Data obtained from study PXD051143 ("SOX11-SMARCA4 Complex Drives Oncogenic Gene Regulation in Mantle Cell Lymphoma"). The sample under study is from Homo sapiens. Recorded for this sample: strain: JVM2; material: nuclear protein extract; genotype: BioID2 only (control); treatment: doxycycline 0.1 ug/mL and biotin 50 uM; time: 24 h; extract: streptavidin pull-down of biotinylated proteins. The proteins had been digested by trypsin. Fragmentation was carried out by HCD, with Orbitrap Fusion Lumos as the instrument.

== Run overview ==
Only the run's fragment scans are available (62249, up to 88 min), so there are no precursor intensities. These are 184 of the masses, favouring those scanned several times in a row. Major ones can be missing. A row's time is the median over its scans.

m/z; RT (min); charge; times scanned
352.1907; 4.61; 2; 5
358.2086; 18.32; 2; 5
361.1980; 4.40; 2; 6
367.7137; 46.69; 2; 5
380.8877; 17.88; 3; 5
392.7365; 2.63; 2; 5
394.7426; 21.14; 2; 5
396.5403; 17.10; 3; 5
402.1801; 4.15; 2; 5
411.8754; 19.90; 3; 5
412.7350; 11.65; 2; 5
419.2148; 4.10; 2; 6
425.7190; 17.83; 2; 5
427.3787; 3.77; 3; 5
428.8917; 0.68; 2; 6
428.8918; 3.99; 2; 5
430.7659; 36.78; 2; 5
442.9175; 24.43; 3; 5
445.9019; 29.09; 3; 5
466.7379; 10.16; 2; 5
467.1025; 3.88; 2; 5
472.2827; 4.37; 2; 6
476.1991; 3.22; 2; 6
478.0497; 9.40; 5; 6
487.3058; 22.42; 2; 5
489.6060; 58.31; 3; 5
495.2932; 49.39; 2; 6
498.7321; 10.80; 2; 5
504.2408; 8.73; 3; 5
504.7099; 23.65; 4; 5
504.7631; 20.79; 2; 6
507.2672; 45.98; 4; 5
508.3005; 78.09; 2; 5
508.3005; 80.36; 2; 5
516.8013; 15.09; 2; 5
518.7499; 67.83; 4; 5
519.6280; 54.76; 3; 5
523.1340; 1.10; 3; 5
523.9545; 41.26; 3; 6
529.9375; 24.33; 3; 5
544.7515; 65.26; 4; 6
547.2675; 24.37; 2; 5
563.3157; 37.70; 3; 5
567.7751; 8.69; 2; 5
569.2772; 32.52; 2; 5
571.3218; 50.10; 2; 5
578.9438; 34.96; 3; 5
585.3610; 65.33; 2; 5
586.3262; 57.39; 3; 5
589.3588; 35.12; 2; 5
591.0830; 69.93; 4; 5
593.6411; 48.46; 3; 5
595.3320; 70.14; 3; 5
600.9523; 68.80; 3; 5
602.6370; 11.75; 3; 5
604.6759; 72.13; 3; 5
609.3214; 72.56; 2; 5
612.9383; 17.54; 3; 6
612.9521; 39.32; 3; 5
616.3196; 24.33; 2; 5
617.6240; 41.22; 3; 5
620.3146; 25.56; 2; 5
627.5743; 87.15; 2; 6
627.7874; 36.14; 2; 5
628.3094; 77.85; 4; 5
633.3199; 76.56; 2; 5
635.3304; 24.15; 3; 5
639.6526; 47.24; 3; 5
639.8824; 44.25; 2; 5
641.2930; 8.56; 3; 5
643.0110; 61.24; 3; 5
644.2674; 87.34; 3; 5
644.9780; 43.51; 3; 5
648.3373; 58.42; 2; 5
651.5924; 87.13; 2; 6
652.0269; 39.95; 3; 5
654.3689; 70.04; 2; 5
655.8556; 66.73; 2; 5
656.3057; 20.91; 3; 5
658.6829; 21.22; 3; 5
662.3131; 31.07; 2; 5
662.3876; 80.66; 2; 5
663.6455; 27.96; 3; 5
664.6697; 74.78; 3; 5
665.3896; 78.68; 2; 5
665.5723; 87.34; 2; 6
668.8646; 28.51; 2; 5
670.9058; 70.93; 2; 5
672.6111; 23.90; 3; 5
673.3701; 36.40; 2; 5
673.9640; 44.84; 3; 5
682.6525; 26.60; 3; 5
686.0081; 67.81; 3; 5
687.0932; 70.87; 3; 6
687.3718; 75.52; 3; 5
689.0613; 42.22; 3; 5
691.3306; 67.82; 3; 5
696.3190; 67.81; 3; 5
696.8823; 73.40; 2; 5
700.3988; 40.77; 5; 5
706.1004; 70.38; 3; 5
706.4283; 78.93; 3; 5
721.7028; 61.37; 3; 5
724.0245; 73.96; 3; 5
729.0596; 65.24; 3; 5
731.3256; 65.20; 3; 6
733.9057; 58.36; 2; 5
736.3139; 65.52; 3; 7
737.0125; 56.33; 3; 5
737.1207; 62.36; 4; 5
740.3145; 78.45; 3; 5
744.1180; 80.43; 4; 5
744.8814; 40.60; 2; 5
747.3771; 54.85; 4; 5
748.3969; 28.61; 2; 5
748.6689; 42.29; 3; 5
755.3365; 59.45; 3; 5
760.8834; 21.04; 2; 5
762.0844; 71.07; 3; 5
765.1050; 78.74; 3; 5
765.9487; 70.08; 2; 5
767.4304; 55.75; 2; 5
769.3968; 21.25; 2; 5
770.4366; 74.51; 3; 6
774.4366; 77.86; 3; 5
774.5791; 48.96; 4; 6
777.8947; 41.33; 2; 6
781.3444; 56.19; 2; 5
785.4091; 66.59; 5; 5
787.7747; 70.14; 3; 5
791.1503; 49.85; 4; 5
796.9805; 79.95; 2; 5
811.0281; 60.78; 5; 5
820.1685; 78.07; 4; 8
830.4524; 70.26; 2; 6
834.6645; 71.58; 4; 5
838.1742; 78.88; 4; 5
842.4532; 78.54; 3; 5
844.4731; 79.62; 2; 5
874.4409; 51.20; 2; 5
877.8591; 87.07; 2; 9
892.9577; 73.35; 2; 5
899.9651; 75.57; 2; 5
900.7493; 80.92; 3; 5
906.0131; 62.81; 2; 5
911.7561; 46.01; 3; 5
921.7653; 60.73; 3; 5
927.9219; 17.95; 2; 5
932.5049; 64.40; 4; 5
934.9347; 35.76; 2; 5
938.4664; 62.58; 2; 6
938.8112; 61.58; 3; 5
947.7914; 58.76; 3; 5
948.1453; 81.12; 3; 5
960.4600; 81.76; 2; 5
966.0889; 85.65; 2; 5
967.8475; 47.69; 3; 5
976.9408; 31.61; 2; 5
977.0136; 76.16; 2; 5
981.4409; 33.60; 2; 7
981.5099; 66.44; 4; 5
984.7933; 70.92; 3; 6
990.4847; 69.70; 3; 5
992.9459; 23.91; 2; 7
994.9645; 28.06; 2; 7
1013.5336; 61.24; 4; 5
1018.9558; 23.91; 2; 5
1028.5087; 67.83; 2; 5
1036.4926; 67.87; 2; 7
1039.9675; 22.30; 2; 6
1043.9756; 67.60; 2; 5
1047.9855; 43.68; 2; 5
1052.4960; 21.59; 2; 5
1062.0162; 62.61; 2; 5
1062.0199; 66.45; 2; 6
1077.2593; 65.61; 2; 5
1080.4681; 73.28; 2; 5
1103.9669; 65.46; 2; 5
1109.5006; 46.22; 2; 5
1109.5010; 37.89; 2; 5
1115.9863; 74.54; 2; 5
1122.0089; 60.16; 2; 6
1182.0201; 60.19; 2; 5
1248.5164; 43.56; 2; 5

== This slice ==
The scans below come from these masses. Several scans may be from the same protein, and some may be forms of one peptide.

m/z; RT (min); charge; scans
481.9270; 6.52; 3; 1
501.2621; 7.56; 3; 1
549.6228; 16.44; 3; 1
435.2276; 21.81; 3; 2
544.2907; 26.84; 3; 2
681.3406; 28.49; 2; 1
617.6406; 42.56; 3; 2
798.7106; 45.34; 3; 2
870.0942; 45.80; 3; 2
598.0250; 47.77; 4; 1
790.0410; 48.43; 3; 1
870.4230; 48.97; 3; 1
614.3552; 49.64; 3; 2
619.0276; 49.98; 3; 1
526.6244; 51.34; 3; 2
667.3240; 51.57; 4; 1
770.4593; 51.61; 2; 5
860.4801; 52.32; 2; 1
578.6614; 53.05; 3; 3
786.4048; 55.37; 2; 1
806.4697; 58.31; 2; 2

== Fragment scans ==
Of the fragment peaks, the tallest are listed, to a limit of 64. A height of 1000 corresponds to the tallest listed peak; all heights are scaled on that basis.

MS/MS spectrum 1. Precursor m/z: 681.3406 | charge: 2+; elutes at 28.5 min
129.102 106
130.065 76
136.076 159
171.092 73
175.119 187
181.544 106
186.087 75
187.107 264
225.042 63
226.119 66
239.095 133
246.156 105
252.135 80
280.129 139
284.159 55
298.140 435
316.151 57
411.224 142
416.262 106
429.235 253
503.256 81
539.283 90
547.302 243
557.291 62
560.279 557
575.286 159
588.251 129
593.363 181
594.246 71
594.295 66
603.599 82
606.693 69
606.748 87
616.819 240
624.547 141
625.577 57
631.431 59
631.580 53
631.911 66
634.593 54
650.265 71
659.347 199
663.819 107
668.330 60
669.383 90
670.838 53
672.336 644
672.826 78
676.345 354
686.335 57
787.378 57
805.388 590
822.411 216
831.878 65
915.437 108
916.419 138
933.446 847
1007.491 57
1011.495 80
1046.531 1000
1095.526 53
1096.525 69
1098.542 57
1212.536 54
Matches:
1) EK(+58.01)LQEEMLQR (75%)
Source protein: Vimentin (VIM, P08670), if the peptide is right
Fragment ions: y_8 = 1046.531; y_7 = 933.446; parent-H2O²⁺ = 672.336; y_6 = 805.388; b_2-H2O = 298.140; y_5 = 676.345; b_3 = 429.235; y_4 = 547.302; y_9²⁺ = 616.819; y_1 = 175.119; b_3-H2O = 411.224; y_7-NH3 = 916.419; y_7-H2O = 915.437; y_3 = 416.262; b_4-H2O = 539.283; parent-NH3²⁺ = 672.826; b_4 = 557.291; b_5-H2O = 668.330; y_6-H2O = 787.378; b_5 = 686.335; b_2 = 316.151

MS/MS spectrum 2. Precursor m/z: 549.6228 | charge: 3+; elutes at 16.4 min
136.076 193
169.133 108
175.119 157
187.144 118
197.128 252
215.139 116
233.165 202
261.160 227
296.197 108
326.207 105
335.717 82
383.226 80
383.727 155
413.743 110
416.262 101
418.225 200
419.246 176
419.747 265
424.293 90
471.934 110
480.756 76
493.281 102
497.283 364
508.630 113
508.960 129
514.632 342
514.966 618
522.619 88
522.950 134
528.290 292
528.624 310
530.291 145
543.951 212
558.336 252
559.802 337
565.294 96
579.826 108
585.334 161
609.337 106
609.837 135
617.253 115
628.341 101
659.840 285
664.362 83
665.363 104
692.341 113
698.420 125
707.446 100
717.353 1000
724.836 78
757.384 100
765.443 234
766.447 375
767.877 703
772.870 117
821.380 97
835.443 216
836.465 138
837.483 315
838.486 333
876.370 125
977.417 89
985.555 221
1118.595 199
Matches:
1) LREK(+58.01)LQEEM(+15.99)LQR (35%)
Source protein: Vimentin (VIM, P08670), if the peptide is right
Fragment ions: parent-CH4SO³⁺ isotope = 528.624; parent-CH4SO³⁺ = 528.290; parent-NH3³⁺ = 543.951; b_4 = 585.334; y_1 = 175.119; b_5 = 698.420; y_5 = 692.341; b_6²⁺ = 413.743; y_5-CH4SO = 628.341; y_3 = 416.262; y_6-CH4SO = 757.384; y_6 = 821.380

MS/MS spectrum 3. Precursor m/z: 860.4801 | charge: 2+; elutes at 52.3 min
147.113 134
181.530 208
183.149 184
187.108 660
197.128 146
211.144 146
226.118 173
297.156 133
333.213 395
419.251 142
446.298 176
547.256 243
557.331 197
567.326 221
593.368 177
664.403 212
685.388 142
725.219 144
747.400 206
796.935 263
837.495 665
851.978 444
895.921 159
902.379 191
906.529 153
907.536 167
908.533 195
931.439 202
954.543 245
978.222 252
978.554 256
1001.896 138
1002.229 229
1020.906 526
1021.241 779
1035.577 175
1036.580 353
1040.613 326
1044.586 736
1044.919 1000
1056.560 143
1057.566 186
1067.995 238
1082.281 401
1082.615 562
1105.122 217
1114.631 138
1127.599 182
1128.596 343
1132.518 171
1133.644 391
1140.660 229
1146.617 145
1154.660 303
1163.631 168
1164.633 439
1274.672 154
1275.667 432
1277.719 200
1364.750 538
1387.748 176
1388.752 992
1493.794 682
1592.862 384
Matches:
1) KVESLQEEIAFLK(+58.01)K (75%)
Source protein: Vimentin (VIM, P08670), if the peptide is right
Fragment ions: parent-NH3²⁺ = 851.978; y_2 = 333.213; y_5 = 664.403; b_5 = 557.331; b_9 isotope = 1057.566; b_10 = 1127.599; y_4 = 593.368; y_3 = 446.298; b_12 = 1387.748; y_8 = 1035.577; y_9 = 1163.631; y_7 isotope = 907.536; b_11 = 1274.672; y_7 = 906.529; b_2-NH3 = 211.144; y_9-NH3 = 1146.617; b_9 = 1056.560; b_6 = 685.388; y_1 = 147.113

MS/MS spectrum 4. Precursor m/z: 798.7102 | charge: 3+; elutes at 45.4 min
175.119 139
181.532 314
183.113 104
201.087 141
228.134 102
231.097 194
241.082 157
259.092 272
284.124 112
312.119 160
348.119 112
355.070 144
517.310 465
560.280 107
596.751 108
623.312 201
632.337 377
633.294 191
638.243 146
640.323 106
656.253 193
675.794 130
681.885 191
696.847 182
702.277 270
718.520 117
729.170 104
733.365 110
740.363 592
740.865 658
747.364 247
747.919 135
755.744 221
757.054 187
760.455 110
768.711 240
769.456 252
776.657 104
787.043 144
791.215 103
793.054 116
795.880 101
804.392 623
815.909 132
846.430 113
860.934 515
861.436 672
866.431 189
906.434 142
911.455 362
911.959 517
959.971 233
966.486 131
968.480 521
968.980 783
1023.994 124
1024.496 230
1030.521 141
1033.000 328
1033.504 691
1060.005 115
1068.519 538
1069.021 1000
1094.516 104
Matches:
1) EEAENTLQSFRQDVDN(+0.98)ASLAR (99%)
Source protein: Vimentin (VIM, P08670)
Fragment ions: y_19²⁺ isotope = 1069.021; y_17²⁺ isotope = 968.980; y_18²⁺ isotope = 1033.504; y_15²⁺ isotope = 861.436; y_13²⁺ isotope = 740.865; y_14²⁺ = 804.392; y_13²⁺ = 740.363; y_19²⁺ = 1068.519; y_17²⁺ = 968.480; y_16²⁺ isotope = 911.959; y_15²⁺ = 860.934; y_5 = 517.310; y_6 = 632.337; y_16²⁺ = 911.455; y_18²⁺ = 1033.000; b_2 = 259.092; y_7 = 747.364; y_17-NH3²⁺ = 959.971; y_18-NH3²⁺ = 1024.496; y_11²⁺ = 623.312; a_2 = 231.097; b_6-H2O = 656.253; y_12²⁺ = 696.847; b_3-H2O = 312.119; b_2-H2O = 241.082; internal EA = 201.087; y_1 = 175.119; y_18-H2O²⁺ = 1023.994; y_19-NH3²⁺ = 1060.005; y_8 = 846.430; y_14-NH3²⁺ = 795.880

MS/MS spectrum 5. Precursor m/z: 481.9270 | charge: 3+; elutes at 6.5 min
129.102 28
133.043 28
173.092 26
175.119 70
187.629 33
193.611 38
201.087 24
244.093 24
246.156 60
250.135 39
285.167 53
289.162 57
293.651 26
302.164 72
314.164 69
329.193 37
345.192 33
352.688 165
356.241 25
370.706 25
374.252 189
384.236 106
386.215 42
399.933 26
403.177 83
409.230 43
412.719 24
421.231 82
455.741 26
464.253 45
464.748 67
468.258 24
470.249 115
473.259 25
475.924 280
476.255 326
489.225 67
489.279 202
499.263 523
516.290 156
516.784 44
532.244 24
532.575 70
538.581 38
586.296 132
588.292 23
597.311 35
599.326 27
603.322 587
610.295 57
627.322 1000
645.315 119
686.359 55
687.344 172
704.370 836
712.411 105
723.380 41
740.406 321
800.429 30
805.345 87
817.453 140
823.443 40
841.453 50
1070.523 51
Matches:
1) RQVDQLTNDKAR (99%)
Source protein: Vimentin (VIM, P08670)
Fragment ions: b_5 = 627.322; y_6 = 704.370; y_5 = 603.322; b_4 = 499.263; parent-NH3³⁺ = 476.255; b_6 = 740.406; parent-H2O³⁺ = 475.924; y_4 = 489.279; y_3 = 374.252; y_6-NH3 = 687.344; y_6²⁺ = 352.688; y_7 = 817.453; y_5-NH3 = 586.296; b_3 = 384.236; a_6 = 712.411; b_7²⁺ = 421.231; y_5²⁺ = 302.164; y_1 = 175.119; b_5²⁺ = 314.164; y_8-NH3²⁺ = 464.748; y_2 = 246.156; b_5-NH3 = 610.295; y_6-H2O = 686.359; b_2 = 285.167; b_9 = 1070.523; b_7 = 841.453; y_8-H2O²⁺ = 464.253; y_7²⁺ = 409.230; b_6-NH3 = 723.380; b_7-H2O = 823.443; b_4²⁺ = 250.135; y_3²⁺ = 187.629; y_7-NH3 = 800.429; a_5 = 599.326; y_5-NH3²⁺ = 293.651; b_6²⁺ = 370.706; y_8²⁺ = 473.259; a_3 = 356.241; b_7-NH3²⁺ = 412.719; internal DQ = 244.093
Apparently also in the isolation window: SAC(+57.02)GVC(+57.02)PGR, 2+, precursor 482.21. Ions: y_3 = 329.193; y_4 = 489.225; y_5 = 588.292; y_6 = 645.315; y_7 = 805.345

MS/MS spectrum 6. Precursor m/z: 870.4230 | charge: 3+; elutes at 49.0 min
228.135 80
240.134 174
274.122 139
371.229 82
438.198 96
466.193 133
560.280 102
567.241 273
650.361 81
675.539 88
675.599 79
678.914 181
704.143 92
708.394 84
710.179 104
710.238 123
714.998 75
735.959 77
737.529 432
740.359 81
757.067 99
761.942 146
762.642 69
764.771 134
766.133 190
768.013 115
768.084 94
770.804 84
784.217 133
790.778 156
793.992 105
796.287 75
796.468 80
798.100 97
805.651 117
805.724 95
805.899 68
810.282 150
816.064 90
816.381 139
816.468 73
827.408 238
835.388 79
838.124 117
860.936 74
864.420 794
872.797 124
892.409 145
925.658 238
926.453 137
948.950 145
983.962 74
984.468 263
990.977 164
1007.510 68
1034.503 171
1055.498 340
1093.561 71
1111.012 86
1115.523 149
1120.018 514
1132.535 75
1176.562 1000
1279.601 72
Matches:
1) EKLQ(+0.98)EEMLQREEAENTLQSFR (90%)
Source protein: Vimentin (VIM, P08670)
Fragment ions: y_19²⁺ = 1176.562; parent-H2O³⁺ = 864.420; y_18²⁺ = 1120.018; y_17²⁺ = 1055.498; b_8-H2O = 984.468; y_20³⁺ = 827.408; b_2-H2O = 240.134; y_16²⁺ = 990.977; y_15²⁺ = 926.453; y_18-H2O²⁺ = 1111.012; b_3 = 371.229; y_5 = 650.361; y_12²⁺ = 740.359; y_14²⁺ = 860.936

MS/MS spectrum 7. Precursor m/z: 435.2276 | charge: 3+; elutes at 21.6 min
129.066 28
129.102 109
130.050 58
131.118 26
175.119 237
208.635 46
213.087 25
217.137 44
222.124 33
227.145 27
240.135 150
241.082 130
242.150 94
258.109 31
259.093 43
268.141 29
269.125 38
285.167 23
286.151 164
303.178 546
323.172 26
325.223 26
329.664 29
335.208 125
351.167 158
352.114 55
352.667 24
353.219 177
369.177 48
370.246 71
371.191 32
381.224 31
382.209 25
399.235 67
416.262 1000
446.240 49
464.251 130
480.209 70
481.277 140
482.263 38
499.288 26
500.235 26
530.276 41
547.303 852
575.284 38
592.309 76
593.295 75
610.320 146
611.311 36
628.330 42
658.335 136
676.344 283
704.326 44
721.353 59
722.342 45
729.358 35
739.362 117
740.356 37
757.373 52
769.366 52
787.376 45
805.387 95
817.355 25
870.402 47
Matches:
1) EKLQEEMLQR (99%)
Source protein: Vimentin (VIM, P08670)
Fragment ions: y_3 = 416.262; y_4 = 547.303; y_2 = 303.178; y_5 = 676.344; y_1 = 175.119; b_3-H2O = 353.219; y_2-NH3 = 286.151; b_2-H2O = 240.135; b_5-H2O = 610.320; b_4-H2O = 481.277; y_5-H2O = 658.335; internal EE-H2O = 241.082; b_6-H2O = 739.362; y_6 = 805.387; internal LQ = 242.150; internal KLQ = 370.246; y_3-NH3 = 399.235; b_6 = 757.373; b_7-H2O = 870.402; y_3²⁺ = 208.635; y_6-H2O = 787.376; internal EE = 259.093; b_5 = 628.330; y_4-NH3 = 530.276; b_4-NH3 = 482.263; internal LQE = 371.191; internal QE = 258.109; b_4 = 499.288; internal LQEE = 500.235; y_2-H2O = 285.167

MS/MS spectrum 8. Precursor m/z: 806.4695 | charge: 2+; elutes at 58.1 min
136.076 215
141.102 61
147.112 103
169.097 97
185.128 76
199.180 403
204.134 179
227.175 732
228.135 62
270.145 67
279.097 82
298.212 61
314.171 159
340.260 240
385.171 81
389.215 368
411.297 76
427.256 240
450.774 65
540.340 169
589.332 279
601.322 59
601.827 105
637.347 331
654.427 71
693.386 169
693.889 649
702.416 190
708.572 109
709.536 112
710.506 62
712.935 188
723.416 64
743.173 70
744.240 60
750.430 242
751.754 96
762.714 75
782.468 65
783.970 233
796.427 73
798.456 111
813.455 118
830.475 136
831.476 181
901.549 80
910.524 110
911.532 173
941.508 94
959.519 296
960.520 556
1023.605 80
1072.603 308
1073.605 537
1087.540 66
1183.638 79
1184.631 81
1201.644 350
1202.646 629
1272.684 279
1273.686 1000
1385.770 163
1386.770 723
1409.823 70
Matches:
1) ILLAELEQLK(+72.02)GQGK (75%)
Source protein: Vimentin (VIM, P08670), if the peptide is right
Fragment ions: b_2 = 227.175; a_2 = 199.180; y_4 = 389.215; y_10 = 1201.644; y_9 = 1072.603; y_8 = 959.519; y_5 = 589.332; y_11 = 1272.684; internal LLAE = 427.256; b_3 = 340.260; y_6 = 702.416; y_2 = 204.134; y_12²⁺ = 693.386; b_5 = 540.340; y_12 = 1385.770; internal LAE = 314.171; y_7 = 830.475; y_7-NH3 = 813.455; b_8 = 910.524; y_1 = 147.112; y_8-H2O = 941.508; y_10-H2O isotope = 1184.631; b_9 = 1023.605; y_10-H2O = 1183.638; b_4 = 411.297; b_7 = 782.468; internal LLA = 298.212; y_10²⁺ = 601.322

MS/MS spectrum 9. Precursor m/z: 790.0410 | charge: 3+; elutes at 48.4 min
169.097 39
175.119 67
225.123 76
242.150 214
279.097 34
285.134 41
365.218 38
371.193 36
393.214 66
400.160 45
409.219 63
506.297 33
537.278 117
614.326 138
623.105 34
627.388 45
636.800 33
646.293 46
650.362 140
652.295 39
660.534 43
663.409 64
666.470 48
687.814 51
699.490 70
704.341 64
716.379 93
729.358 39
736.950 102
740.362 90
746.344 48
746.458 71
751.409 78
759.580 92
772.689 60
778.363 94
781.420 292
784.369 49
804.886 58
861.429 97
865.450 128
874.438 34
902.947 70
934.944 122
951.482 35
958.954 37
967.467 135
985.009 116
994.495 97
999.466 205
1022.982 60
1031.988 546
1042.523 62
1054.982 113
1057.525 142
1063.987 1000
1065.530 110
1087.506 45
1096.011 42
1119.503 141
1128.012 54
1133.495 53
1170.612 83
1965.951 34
Compared with scan 6, this peptide measures about 241.15 Da lighter. The peaks in common include scan 6's y_5 and y_12²⁺. Moved by the same mass, divided by the ion's charge: that scan's y_17²⁺ to 934.944 (y_15²⁺ here), y_18²⁺ to 999.466 (y_16²⁺ here).
Matches:
1) LQEEM(+15.99)LQ(+0.98)REEAENTLQSFR (99%)
Source protein: Vimentin (VIM, P08670)
Fragment ions: y_17²⁺ = 1063.987; y_17-CH4SO²⁺ = 1031.988; b_2 = 242.150; y_16²⁺ = 999.466; y_18-NH3²⁺ = 1119.503; y_5 = 650.362; y_16-CH4SO²⁺ = 967.467; y_7 = 865.450; y_15²⁺ = 934.944; y_4 = 537.278; y_17-H2O²⁺ = 1054.982; y_9 = 1065.530; y_8 = 994.495; y_14²⁺ = 861.429; y_12²⁺ = 740.362; y_6 = 751.409; b_2-NH3 = 225.123; y_15-CH4SO²⁺ = 902.947; y_1 = 175.119; y_3 = 409.219; y_13²⁺ = 804.886; y_18²⁺ = 1128.012; b_11²⁺ = 687.814; parent-NH3³⁺ = 784.369; y_18-CH4SO²⁺ = 1096.011; b_10²⁺ = 652.295; b_3 = 371.193

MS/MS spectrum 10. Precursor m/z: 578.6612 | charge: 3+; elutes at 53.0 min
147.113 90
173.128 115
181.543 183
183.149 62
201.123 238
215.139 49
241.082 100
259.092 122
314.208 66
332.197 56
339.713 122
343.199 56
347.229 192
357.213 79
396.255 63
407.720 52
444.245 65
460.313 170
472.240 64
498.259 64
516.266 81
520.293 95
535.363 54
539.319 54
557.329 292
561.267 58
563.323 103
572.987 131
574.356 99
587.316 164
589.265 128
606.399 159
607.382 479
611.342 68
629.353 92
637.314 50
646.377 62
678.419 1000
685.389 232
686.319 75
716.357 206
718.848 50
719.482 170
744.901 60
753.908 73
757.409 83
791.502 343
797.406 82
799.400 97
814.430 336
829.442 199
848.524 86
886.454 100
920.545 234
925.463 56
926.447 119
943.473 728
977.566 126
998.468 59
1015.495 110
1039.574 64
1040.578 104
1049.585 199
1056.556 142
Matches:
1) KVESLQEEIAFLK(+72.02)K (65%)
2) KVESLQEEIAFLKK(+72.02) (10%)
Source protein: Vimentin (VIM, P08670), if the peptide is right
Fragment ions (best match): y_5 = 678.419; b_8 = 943.473; y_4 = 607.382; y_6 = 791.502; b_7 = 814.430; b_5 = 557.329; internal SL = 201.123; y_7 = 920.545; b_6 = 685.389; y_8 = 1049.585; y_2 = 347.229; y_3 = 460.313; b_9 = 1056.556; parent-NH3³⁺ = 572.987; y_5²⁺ = 339.713; internal EE = 259.092; b_8-NH3 = 926.447; internal SL-CO = 173.128; internal EE-H2O = 241.082; y_1 = 147.113; b_7-NH3 = 797.406; b_3 = 357.213; y_12²⁺ = 753.908; internal LK(+72.02) = 314.208; b_4 = 444.245; b_8²⁺ = 472.240; y_6²⁺ = 396.255; y_12-H2O²⁺ = 744.901; internal IAF = 332.197; b_6²⁺ = 343.199; b_8-H2O = 925.463; b_5-H2O = 539.319; b_7²⁺ = 407.720

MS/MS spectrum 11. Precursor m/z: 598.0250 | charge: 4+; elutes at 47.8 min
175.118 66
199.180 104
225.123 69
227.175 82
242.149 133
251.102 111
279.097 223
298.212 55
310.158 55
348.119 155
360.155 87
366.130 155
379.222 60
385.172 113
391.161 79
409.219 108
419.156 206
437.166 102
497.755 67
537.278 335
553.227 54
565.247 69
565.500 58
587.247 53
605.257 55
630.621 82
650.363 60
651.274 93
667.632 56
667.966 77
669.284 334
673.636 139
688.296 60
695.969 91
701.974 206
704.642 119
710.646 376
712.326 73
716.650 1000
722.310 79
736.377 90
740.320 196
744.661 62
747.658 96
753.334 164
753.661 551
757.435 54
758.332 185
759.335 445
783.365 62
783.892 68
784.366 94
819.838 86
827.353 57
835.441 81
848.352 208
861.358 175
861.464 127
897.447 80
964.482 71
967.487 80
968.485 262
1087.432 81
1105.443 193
Compared with scan 9, this peptide measures about 20.97 Da heavier. The peaks in common include that scan's b_2, y_1, y_3, y_4 and y_5.
Matches:
1) LQEEMLQREEAENTLQSFR plus a calcium ion in place of two protons (+37.947 Da), site not determined (90%)
Source protein: Vimentin (VIM, P08670)
Fragment ions: y_17³⁺ = 716.650; y_12²⁺ = 759.335; y_4 = 537.278; b_14-H2O²⁺ = 861.358; y_16³⁺ = 673.636; b_2 = 242.149; y_3 = 409.219; b_13²⁺ = 819.838; y_15³⁺ = 630.621; b_2-NH3 = 225.123; y_8²⁺ = 497.755; y_1 = 175.118; y_5 = 650.363

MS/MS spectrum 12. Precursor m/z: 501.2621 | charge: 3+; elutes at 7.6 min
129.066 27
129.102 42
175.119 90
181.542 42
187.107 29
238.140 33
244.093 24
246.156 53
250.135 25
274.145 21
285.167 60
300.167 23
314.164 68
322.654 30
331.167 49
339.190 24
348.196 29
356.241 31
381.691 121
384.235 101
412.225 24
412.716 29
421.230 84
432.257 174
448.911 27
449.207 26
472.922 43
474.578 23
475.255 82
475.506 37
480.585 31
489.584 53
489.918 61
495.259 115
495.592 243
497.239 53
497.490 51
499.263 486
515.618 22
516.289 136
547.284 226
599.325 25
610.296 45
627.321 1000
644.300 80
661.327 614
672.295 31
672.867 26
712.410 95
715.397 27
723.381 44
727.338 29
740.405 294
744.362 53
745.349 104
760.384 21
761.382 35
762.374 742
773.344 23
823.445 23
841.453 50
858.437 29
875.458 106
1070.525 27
Compared with scan 5, this peptide measures about 58.01 Da heavier. The peaks in common include scan 5's b_5, b_5²⁺, b_6, b_7, b_7²⁺, b_9, y_1 and y_2. Moved by the same mass, divided by the ion's charge: that scan's y_3 to 432.257, y_4 to 547.284, y_5 to 661.327, y_5²⁺ to 331.167, y_6 to 762.374.
Matches:
1) RQVDQLTNDK(+58.01)AR (75%)
Source protein: Vimentin (VIM, P08670), if the peptide is right
Fragment ions: b_5 = 627.321; y_6 = 762.374; y_5 = 661.327; b_4 = 499.263; b_6 = 740.405; parent-NH3³⁺ = 495.592; y_4 = 547.284; y_3 = 432.257; y_6²⁺ = 381.691; parent-H2O³⁺ = 495.259; y_7 = 875.458; y_6-NH3 = 745.349; b_3 = 384.235; a_6 = 712.410; y_1 = 175.119; b_7²⁺ = 421.230; y_5-NH3 = 644.300; b_5²⁺ = 314.164; b_2 = 285.167; y_2 = 246.156; y_6-H2O = 744.362; b_7 = 841.453; y_5²⁺ = 331.167; b_5-NH3 = 610.296; b_6-NH3 = 723.381; a_3 = 356.241; y_5-NH3²⁺ = 322.654; y_7-NH3 = 858.437; b_7-NH3²⁺ = 412.716; b_9 = 1070.525; b_4²⁺ = 250.135; a_5 = 599.325; b_7-H2O²⁺ = 412.225; internal DQ = 244.093; b_7-H2O = 823.445; y_4²⁺ = 274.145

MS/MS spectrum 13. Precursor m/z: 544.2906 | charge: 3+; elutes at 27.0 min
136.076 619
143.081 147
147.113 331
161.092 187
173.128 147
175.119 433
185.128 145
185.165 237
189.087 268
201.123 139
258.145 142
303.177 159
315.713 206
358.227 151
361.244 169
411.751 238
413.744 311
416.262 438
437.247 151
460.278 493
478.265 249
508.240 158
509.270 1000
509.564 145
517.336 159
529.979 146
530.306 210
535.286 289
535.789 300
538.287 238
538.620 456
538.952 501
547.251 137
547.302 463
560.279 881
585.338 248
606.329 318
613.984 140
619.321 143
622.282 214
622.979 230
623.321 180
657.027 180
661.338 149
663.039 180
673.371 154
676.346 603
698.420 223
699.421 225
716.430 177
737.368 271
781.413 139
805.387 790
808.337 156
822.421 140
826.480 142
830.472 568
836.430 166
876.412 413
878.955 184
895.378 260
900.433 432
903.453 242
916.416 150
Relative to scan 7, this peptide measures about 327.19 Da heavier. Recurring here: scan 7's y_1, y_2, y_3, y_4, y_5 and y_6. Moved by the same mass: scan 7's b_4 to 826.480 (b_6 here).
Matches:
1) LREK(+58.01)LQEEMLQR (70%)
Source protein: Vimentin (VIM, P08670), if the peptide is right
Fragment ions: y_6 = 805.387; y_5 = 676.346; parent-NH3³⁺ isotope = 538.952; y_4 = 547.302; parent-NH3³⁺ = 538.620; y_3 = 416.262; y_1 = 175.119; b_6²⁺ = 413.744; b_7²⁺ = 478.265; b_4 = 585.338; parent-H2O³⁺ = 538.287; b_5 = 698.420; y_2 = 303.177; y_7-NH3 = 916.416; b_6 = 826.480

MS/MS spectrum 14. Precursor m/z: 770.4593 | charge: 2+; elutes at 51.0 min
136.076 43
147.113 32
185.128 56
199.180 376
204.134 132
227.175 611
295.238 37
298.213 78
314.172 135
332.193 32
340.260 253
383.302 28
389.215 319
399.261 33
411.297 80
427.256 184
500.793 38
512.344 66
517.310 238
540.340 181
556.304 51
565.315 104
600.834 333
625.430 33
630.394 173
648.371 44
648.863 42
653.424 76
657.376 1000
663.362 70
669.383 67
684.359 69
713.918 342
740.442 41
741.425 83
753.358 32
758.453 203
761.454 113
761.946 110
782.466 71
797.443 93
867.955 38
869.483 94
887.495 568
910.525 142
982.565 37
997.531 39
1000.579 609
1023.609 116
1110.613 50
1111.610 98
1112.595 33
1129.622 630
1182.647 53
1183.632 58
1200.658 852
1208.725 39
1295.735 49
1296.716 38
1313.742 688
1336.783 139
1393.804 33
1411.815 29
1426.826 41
Matches:
1) ILLAELEQLKGQGK (99%)
Source protein: Vimentin (VIM, P08670)
Fragment ions: y_12²⁺ = 657.376; y_11 = 1200.658; y_12 = 1313.742; y_10 = 1129.622; b_2 = 227.175; y_9 = 1000.579; y_8 = 887.495; a_2 = 199.180; y_13²⁺ = 713.918; y_11²⁺ = 600.834; y_4 = 389.215; b_3 = 340.260; y_5 = 517.310; y_7 = 758.453; internal LLAE = 427.256; b_5 = 540.340; y_6 = 630.394; b_8 = 910.525; b_12 = 1336.783; internal LAE = 314.172; y_2 = 204.134; b_9 = 1023.609; parent-H2O²⁺ = 761.454; parent-NH3²⁺ = 761.946; y_10²⁺ = 565.315; y_10-H2O = 1111.610; y_8-H2O = 869.483; y_7-NH3 = 741.425; b_4 = 411.297; internal LLA = 298.213; b_6 = 653.424; b_7 = 782.466; a_5 = 512.344; y_11-NH3 = 1183.632; internal LA = 185.128; y_11-H2O = 1182.647; y_10-H2O²⁺ = 556.304; y_12-H2O = 1295.735; y_12-H2O²⁺ = 648.371; y_12-NH3²⁺ = 648.863; y_13 = 1426.826; b_11 = 1208.725; y_9²⁺ = 500.793; y_12-NH3 = 1296.716; y_9-H2O = 982.565; b_13 = 1393.804; y_10-NH3 = 1112.595; a_6 = 625.430; y_3 = 332.193; y_1 = 147.113; a_4 = 383.302

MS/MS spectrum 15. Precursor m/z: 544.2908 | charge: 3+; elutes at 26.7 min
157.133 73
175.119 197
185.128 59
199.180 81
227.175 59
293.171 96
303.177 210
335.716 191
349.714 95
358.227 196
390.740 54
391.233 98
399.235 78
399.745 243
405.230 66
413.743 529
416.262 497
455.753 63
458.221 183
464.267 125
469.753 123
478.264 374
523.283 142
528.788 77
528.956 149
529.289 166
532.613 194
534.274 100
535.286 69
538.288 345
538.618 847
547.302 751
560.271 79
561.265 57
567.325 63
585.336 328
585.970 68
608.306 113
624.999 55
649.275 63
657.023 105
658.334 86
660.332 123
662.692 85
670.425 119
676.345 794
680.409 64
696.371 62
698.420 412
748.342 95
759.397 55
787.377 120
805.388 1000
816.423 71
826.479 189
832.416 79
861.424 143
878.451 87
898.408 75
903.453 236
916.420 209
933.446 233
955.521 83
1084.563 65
Against scan 7, the neutral mass is about 327.19 Da heavier. Shared peaks include that scan's y_1, y_2, y_3, y_4, y_5 and y_6. Moved by the same mass: scan 7's b_4 to 826.479 (b_6 here), b_5 to 955.521 (b_7 here), b_6 to 1084.563 (b_8 here).
Matches:
1) LREK(+58.01)LQEEMLQR (70%)
Source protein: Vimentin (VIM, P08670), if the peptide is right
Fragment ions: y_6 = 805.388; parent-NH3³⁺ = 538.618; y_5 = 676.345; y_4 = 547.302; b_6²⁺ = 413.743; y_3 = 416.262; b_5 = 698.420; b_7²⁺ = 478.264; parent-H2O³⁺ = 538.288; b_4 = 585.336; y_7 = 933.446; y_2 = 303.177; y_7-NH3 = 916.420; y_1 = 175.119; b_6 = 826.479; y_7-H2O²⁺ = 458.221; y_4-H2O = 529.289; b_7-NH3²⁺ = 469.753; y_6-H2O = 787.377; a_5 = 670.425; b_9²⁺ = 608.306; b_8-NH3²⁺ = 534.274; b_4²⁺ = 293.171; b_5²⁺ = 349.714; y_5-H2O = 658.334; b_7 = 955.521; b_3 = 399.235; b_6-NH3²⁺ = 405.230; b_8 = 1084.563; b_5-H2O = 680.409; b_4-H2O = 567.325; y_11²⁺ = 759.397

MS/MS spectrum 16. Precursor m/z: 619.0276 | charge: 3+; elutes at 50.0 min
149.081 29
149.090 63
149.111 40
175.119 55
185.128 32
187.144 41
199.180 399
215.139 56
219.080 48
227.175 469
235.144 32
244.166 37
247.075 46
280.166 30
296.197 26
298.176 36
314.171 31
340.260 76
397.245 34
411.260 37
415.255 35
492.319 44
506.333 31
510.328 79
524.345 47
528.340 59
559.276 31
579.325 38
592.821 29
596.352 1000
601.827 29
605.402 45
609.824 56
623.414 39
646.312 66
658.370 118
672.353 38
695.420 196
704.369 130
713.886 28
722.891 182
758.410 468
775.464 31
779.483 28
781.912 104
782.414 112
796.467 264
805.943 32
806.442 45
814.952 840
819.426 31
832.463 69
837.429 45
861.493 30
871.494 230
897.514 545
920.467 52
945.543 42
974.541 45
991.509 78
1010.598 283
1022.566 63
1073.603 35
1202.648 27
Compared with scan 14, the neutral mass is about 315.16 Da heavier. The peaks in common include scan 14's b_2 and b_3. Moved by the same mass: scan 14's y_4 to 704.369 (y_6 here), y_5 to 832.463 (y_7 here), y_6 to 945.543 (y_8 here), y_7 to 1073.603 (y_9 here), y_8 to 1202.648 (y_10 here).
Matches:
1) ILLAELEQLKGQGK(+72.02)SR (55%)
Source protein: Vimentin (VIM, P08670), if the peptide is right
Fragment ions: b_11-NH3²⁺ = 596.352; y_14²⁺ = 814.952; b_2 = 227.175; y_13²⁺ = 758.410; a_2 = 199.180; y_15²⁺ = 871.494; y_12²⁺ = 722.891; y_6 = 704.369; y_11²⁺ = 658.370; b_3 = 340.260; y_7 = 832.463; y_1 = 175.119; y_14-NH3²⁺ = 806.442; y_8 = 945.543; y_9 = 1073.603; y_14-H2O²⁺ = 805.943; internal LA = 185.128; internal LAE = 314.171; y_10²⁺ = 601.827; y_10-H2O²⁺ = 592.821; y_12-H2O²⁺ = 713.886; y_10 = 1202.648

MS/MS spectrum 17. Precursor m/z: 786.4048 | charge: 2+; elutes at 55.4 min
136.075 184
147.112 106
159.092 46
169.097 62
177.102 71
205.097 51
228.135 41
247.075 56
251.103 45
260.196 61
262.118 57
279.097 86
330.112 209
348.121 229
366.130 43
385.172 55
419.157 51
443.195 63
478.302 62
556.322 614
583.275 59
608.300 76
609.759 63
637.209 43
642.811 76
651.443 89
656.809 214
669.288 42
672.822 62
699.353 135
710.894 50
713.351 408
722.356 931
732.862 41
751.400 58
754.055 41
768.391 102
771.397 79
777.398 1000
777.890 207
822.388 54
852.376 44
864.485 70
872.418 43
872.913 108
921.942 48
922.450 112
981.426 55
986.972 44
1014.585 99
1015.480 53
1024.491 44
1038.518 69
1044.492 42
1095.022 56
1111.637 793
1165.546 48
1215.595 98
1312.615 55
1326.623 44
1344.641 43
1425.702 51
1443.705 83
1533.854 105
Matches:
1) KVESLQEEIAFLK with a calcium ion in place of two protons (+37.947 Da) (unlocalised) (90%)
Source protein: Vimentin (VIM, P08670)
Fragment ions: parent-H2O²⁺ = 777.398; y_12²⁺ = 722.356; b_12²⁺ = 713.351; b_11²⁺ = 656.809; parent-NH3²⁺ = 777.890; y_1 = 147.112; y_10 = 1215.595; y_12 = 1443.705; y_10²⁺ = 608.300; y_11²⁺ = 672.822; y_4 = 478.302; y_2 = 260.196; b_10²⁺ = 583.275; b_11 = 1312.615; b_8 = 981.426; y_8 = 1015.480; b_12 = 1425.702; b_10 = 1165.546; y_11-H2O = 1326.623; b_7 = 852.376; y_11 = 1344.641

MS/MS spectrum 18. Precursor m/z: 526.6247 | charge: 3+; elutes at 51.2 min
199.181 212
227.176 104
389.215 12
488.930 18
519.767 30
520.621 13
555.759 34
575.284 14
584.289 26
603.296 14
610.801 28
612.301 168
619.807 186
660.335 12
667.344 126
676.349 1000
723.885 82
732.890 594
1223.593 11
Matches:
1) ILLAELEQLKGQGK with a calcium ion in place of two protons (+37.947 Da) (unlocalised) (40%)
Source protein: Vimentin (VIM, P08670), if the peptide is right
Fragment ions: y_12²⁺ = 676.349; y_13²⁺ = 732.890; a_2 = 199.181; y_11²⁺ = 619.807; y_12-H2O²⁺ = 667.344; b_2 = 227.176; y_13-H2O²⁺ = 723.885; y_9²⁺ = 519.767; y_11-H2O²⁺ = 610.801; y_10²⁺ = 584.289; y_13³⁺ = 488.930; y_10-H2O²⁺ = 575.284; parent-H2O³⁺ = 520.621; y_4 = 389.215

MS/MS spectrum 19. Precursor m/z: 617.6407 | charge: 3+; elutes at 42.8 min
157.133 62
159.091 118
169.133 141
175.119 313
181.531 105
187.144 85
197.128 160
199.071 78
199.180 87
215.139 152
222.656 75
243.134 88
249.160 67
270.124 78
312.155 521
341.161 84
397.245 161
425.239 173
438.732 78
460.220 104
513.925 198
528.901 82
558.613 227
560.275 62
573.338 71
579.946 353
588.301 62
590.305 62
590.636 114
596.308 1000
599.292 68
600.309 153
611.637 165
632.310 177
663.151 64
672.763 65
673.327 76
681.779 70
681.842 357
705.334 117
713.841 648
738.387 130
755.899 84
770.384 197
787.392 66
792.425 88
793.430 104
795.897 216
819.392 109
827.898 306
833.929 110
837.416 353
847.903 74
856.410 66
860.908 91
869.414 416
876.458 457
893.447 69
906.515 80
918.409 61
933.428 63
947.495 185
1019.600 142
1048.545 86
Matches:
1) (+26.02)-LGDLYEEEM(+15.99)RELRR (85%)
Source protein: Vimentin (VIM, P08670)
Fragment ions: parent-CH4SO³⁺ = 596.308; y_10²⁺ = 713.841; b_3 = 312.155; y_10-CH4SO²⁺ = 681.842; y_1 = 175.119; y_12²⁺ = 827.898; y_12-CH4SO²⁺ = 795.897; y_11³⁺ = 513.925; y_11²⁺ = 770.384; y_9²⁺ = 632.310; b_4 = 425.239; parent-H2O³⁺ = 611.637; a_4 = 397.245; b_2 = 197.128; y_9-CH4SO²⁺ = 600.309; a_2 = 169.133; y_11-CH4SO²⁺ = 738.387; y_10-NH3²⁺ = 705.334; y_3²⁺ = 222.656; y_13²⁺ = 856.410; b_5 = 588.301

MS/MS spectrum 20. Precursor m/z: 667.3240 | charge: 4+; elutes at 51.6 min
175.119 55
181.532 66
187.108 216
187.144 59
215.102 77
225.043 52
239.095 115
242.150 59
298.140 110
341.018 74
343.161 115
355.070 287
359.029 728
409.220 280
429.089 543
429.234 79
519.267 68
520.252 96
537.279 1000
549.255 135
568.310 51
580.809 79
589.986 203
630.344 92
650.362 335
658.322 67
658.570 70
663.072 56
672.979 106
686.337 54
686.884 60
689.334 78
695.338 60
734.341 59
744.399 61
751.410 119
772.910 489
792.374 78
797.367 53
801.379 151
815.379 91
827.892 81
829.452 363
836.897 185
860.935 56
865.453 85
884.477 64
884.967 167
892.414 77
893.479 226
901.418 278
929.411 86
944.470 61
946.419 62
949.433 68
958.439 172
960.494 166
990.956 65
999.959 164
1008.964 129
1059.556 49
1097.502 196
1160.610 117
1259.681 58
Relative to scan 11, the neutral mass is about 277.20 Da heavier. The peaks in common include scan 11's y_1, y_3, y_4 and y_5. Shifted by that mass, divided by the ion's charge: that scan's b_13²⁺ to 958.439 (b_15²⁺ here).
Matches:
1) EK(+58.01)LQEEMLQREEAENTLQSFR (75%)
Source protein: Vimentin (VIM, P08670), if the peptide is right
Fragment ions: y_4 = 537.279; y_5 = 650.362; y_3 = 409.220; b_14²⁺ = 901.418; b_13²⁺ = 836.897; b_15²⁺ = 958.439; b_16-H2O²⁺ = 999.959; b_12²⁺ = 801.379; b_16²⁺ = 1008.964; y_6 = 751.410; b_2-H2O = 298.140; b_16³⁺ = 672.979; y_4-NH3 = 520.252; b_6 = 815.379; y_7 = 865.453; b_13-H2O²⁺ = 827.892; b_3 = 429.234; b_12-H2O²⁺ = 792.374; b_14-H2O²⁺ = 892.414; y_4-H2O = 519.267; b_15-H2O²⁺ = 949.433; b_7 = 946.419; internal LQ = 242.150; parent-NH3⁴⁺ = 663.072; y_14²⁺ = 860.935; y_1 = 175.119; b_5 = 686.337; b_6-H2O = 797.367

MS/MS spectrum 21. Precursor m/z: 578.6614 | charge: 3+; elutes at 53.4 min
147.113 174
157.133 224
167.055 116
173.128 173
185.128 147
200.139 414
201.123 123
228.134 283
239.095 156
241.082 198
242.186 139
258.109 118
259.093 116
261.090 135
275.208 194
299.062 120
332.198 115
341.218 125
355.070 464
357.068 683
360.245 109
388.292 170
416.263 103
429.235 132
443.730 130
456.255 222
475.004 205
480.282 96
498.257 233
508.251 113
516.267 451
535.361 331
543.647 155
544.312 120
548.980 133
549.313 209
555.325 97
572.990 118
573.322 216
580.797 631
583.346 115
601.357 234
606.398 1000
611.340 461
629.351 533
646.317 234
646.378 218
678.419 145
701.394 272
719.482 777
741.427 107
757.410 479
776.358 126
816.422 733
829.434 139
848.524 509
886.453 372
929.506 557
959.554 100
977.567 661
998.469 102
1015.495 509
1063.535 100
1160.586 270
Matches: not identified

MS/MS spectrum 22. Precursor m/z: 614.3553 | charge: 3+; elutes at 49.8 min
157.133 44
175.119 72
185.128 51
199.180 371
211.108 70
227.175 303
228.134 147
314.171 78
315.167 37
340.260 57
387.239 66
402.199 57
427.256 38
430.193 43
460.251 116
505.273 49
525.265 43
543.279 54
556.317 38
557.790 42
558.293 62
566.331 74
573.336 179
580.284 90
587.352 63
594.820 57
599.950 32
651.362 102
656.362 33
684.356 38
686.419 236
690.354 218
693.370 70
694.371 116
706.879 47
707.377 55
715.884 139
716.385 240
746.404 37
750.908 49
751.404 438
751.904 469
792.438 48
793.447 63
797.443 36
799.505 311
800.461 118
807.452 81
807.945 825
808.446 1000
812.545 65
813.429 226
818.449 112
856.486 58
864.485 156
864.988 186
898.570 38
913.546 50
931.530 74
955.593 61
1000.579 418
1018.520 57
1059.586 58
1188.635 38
Against scan 14, this peptide measures about 301.14 Da heavier. Recurring here: that scan's b_2 and b_3. Moved by the same mass: scan 14's y_2 to 505.273 (y_4 here), y_4 to 690.354 (y_6 here), y_5 to 818.449 (y_7 here), y_6 to 931.530 (y_8 here), y_7 to 1059.586 (y_9 here).
Matches:
1) ILLAELEQLKGQGK(+58.01)SR (70%)
Source protein: Vimentin (VIM, P08670), if the peptide is right
Fragment ions: y_14²⁺ isotope = 808.446; y_14²⁺ = 807.945; y_13²⁺ isotope = 751.904; y_13²⁺ = 751.404; a_2 = 199.180; b_2 = 227.175; y_12²⁺ isotope = 716.385; y_6 = 690.354; y_15²⁺ isotope = 864.988; y_15²⁺ = 864.485; y_12²⁺ = 715.884; y_7 = 818.449; y_11²⁺ = 651.362; internal LAE = 314.171; y_8 = 931.530; y_1 = 175.119; y_9 = 1059.586; b_3 = 340.260; y_10²⁺ = 594.820; y_12-NH3²⁺ = 707.377; y_4 = 505.273; y_12-H2O²⁺ = 706.879; internal LLAE = 427.256; y_10 = 1188.635

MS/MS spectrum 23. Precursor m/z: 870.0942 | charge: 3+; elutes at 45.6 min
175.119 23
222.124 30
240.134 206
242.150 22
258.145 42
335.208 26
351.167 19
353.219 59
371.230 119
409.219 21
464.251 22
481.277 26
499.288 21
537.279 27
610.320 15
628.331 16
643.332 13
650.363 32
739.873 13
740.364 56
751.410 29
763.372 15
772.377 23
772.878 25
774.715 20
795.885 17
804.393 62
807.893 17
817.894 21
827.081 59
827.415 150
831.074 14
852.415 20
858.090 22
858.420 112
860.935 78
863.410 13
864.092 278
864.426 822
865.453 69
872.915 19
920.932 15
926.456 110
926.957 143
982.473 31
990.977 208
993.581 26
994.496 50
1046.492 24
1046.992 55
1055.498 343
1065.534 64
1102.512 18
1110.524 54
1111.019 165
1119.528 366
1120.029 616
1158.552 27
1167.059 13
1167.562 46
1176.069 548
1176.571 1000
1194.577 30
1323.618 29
Against scan 6, this peptide measures about 0.99 Da lighter. Shared peaks include scan 6's b_3, y_5, y_12²⁺, y_14²⁺, y_15²⁺, y_16²⁺ and y_17²⁺. Shifted by that mass, divided by the ion's charge: scan 6's y_18²⁺ to 1119.528, y_19²⁺ to 1176.069, y_20³⁺ to 827.081.
Matches:
1) EKLQEEMLQREEAENTLQSFR (99%)
Source protein: Vimentin (VIM, P08670)
Fragment ions: y_10-H2O = 1176.571; parent-NH3³⁺ = 864.426; y_18²⁺ isotope = 1120.029; y_19²⁺ = 1176.069; y_18²⁺ = 1119.528; y_17²⁺ = 1055.498; parent-H2O³⁺ = 864.092; y_16²⁺ = 990.977; b_2-H2O = 240.134; y_18-NH3²⁺ = 1111.019; y_20³⁺ isotope = 827.415; y_15²⁺ isotope = 926.957; b_3 = 371.230; y_15²⁺ = 926.456; y_14²⁺ = 860.935; y_7 = 865.453; y_9 = 1065.534; y_13²⁺ = 804.393; y_20³⁺ = 827.081; b_3-H2O = 353.219; y_12²⁺ = 740.364; y_17-NH3²⁺ = 1046.992; y_18-H2O²⁺ = 1110.524; y_8 = 994.496; y_19-NH3²⁺ = 1167.562; b_2 = 258.145; y_5 = 650.363; y_16-NH3²⁺ = 982.473; y_10 = 1194.577; y_6 = 751.410; y_11 = 1323.618; y_4 = 537.279; b_4-H2O = 481.277; b_12²⁺ isotope = 772.878; y_17-H2O²⁺ = 1046.492; y_1 = 175.119; b_12²⁺ = 772.377; internal LQ = 242.150; y_3 = 409.219; b_4 = 499.288; y_14-NH3²⁺ = 852.415; b_13²⁺ = 807.893; y_13-NH3²⁺ = 795.885; b_5 = 628.331; b_5-H2O = 610.320; b_15-NH3²⁺ = 920.932; b_12-H2O²⁺ = 763.372; b_10²⁺ = 643.332; y_19-H2O²⁺ = 1167.059; b_14-H2O²⁺ = 863.410

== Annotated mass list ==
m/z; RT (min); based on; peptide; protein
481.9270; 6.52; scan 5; RQVDQLTNDKAR; VIM
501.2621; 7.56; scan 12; RQVDQLTNDK(+58.01)AR (uncertain); VIM, if the peptide is right
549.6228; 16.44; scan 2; LREK(+58.01)LQEEM(+15.99)LQR (only a guess); VIM, if the peptide is right
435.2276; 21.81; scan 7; EKLQEEMLQR; VIM
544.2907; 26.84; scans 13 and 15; LREK(+58.01)LQEEMLQR (uncertain); VIM, if the peptide is right
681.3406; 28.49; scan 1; EK(+58.01)LQEEMLQR (uncertain); VIM, if the peptide is right
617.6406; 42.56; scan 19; (+26.02)-LGDLYEEEM(+15.99)RELRR; VIM
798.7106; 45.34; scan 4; EEAENTLQSFRQDVDN(+0.98)ASLAR; VIM
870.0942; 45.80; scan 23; EKLQEEMLQREEAENTLQSFR; VIM
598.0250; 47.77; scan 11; LQEEMLQREEAENTLQSFR with a calcium ion in place of two protons (+37.947 Da); the site is not settled; VIM
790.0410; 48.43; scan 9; LQEEM(+15.99)LQ(+0.98)REEAENTLQSFR; VIM
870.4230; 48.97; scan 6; EKLQ(+0.98)EEMLQREEAENTLQSFR; VIM
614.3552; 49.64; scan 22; ILLAELEQLKGQGK(+58.01)SR (uncertain); VIM, if the peptide is right
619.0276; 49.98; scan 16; ILLAELEQLKGQGK(+72.02)SR (uncertain); VIM, if the peptide is right
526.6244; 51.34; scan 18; ILLAELEQLKGQGK plus a calcium ion in place of two protons (+37.947 Da), site not determined (only a guess); VIM, if the peptide is right
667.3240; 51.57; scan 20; EK(+58.01)LQEEMLQREEAENTLQSFR (uncertain); VIM, if the peptide is right
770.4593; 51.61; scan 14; ILLAELEQLKGQGK; VIM
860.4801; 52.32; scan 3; KVESLQEEIAFLK(+58.01)K (uncertain); VIM, if the peptide is right
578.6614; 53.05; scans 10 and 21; KVESLQEEIAFLK(+72.02)K (uncertain); VIM, if the peptide is right
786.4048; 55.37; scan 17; KVESLQEEIAFLK with a calcium ion in place of two protons (+37.947 Da); the site is not settled; VIM
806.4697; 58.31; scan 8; ILLAELEQLK(+72.02)GQGK (uncertain); VIM, if the peptide is right

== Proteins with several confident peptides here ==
- Scans 4, 5, 6, 7, 9, 11, 14, 17, 19 and 23: 8 peptides of Vimentin (VIM, P08670). These scans cover residues 130-143, 146-170, 187-217 and 223-235 of its 466 residues. Scans 1, 2, 3, 8, 10, 12, 13, 15, 16, 18, 20 and 22 may belong here too.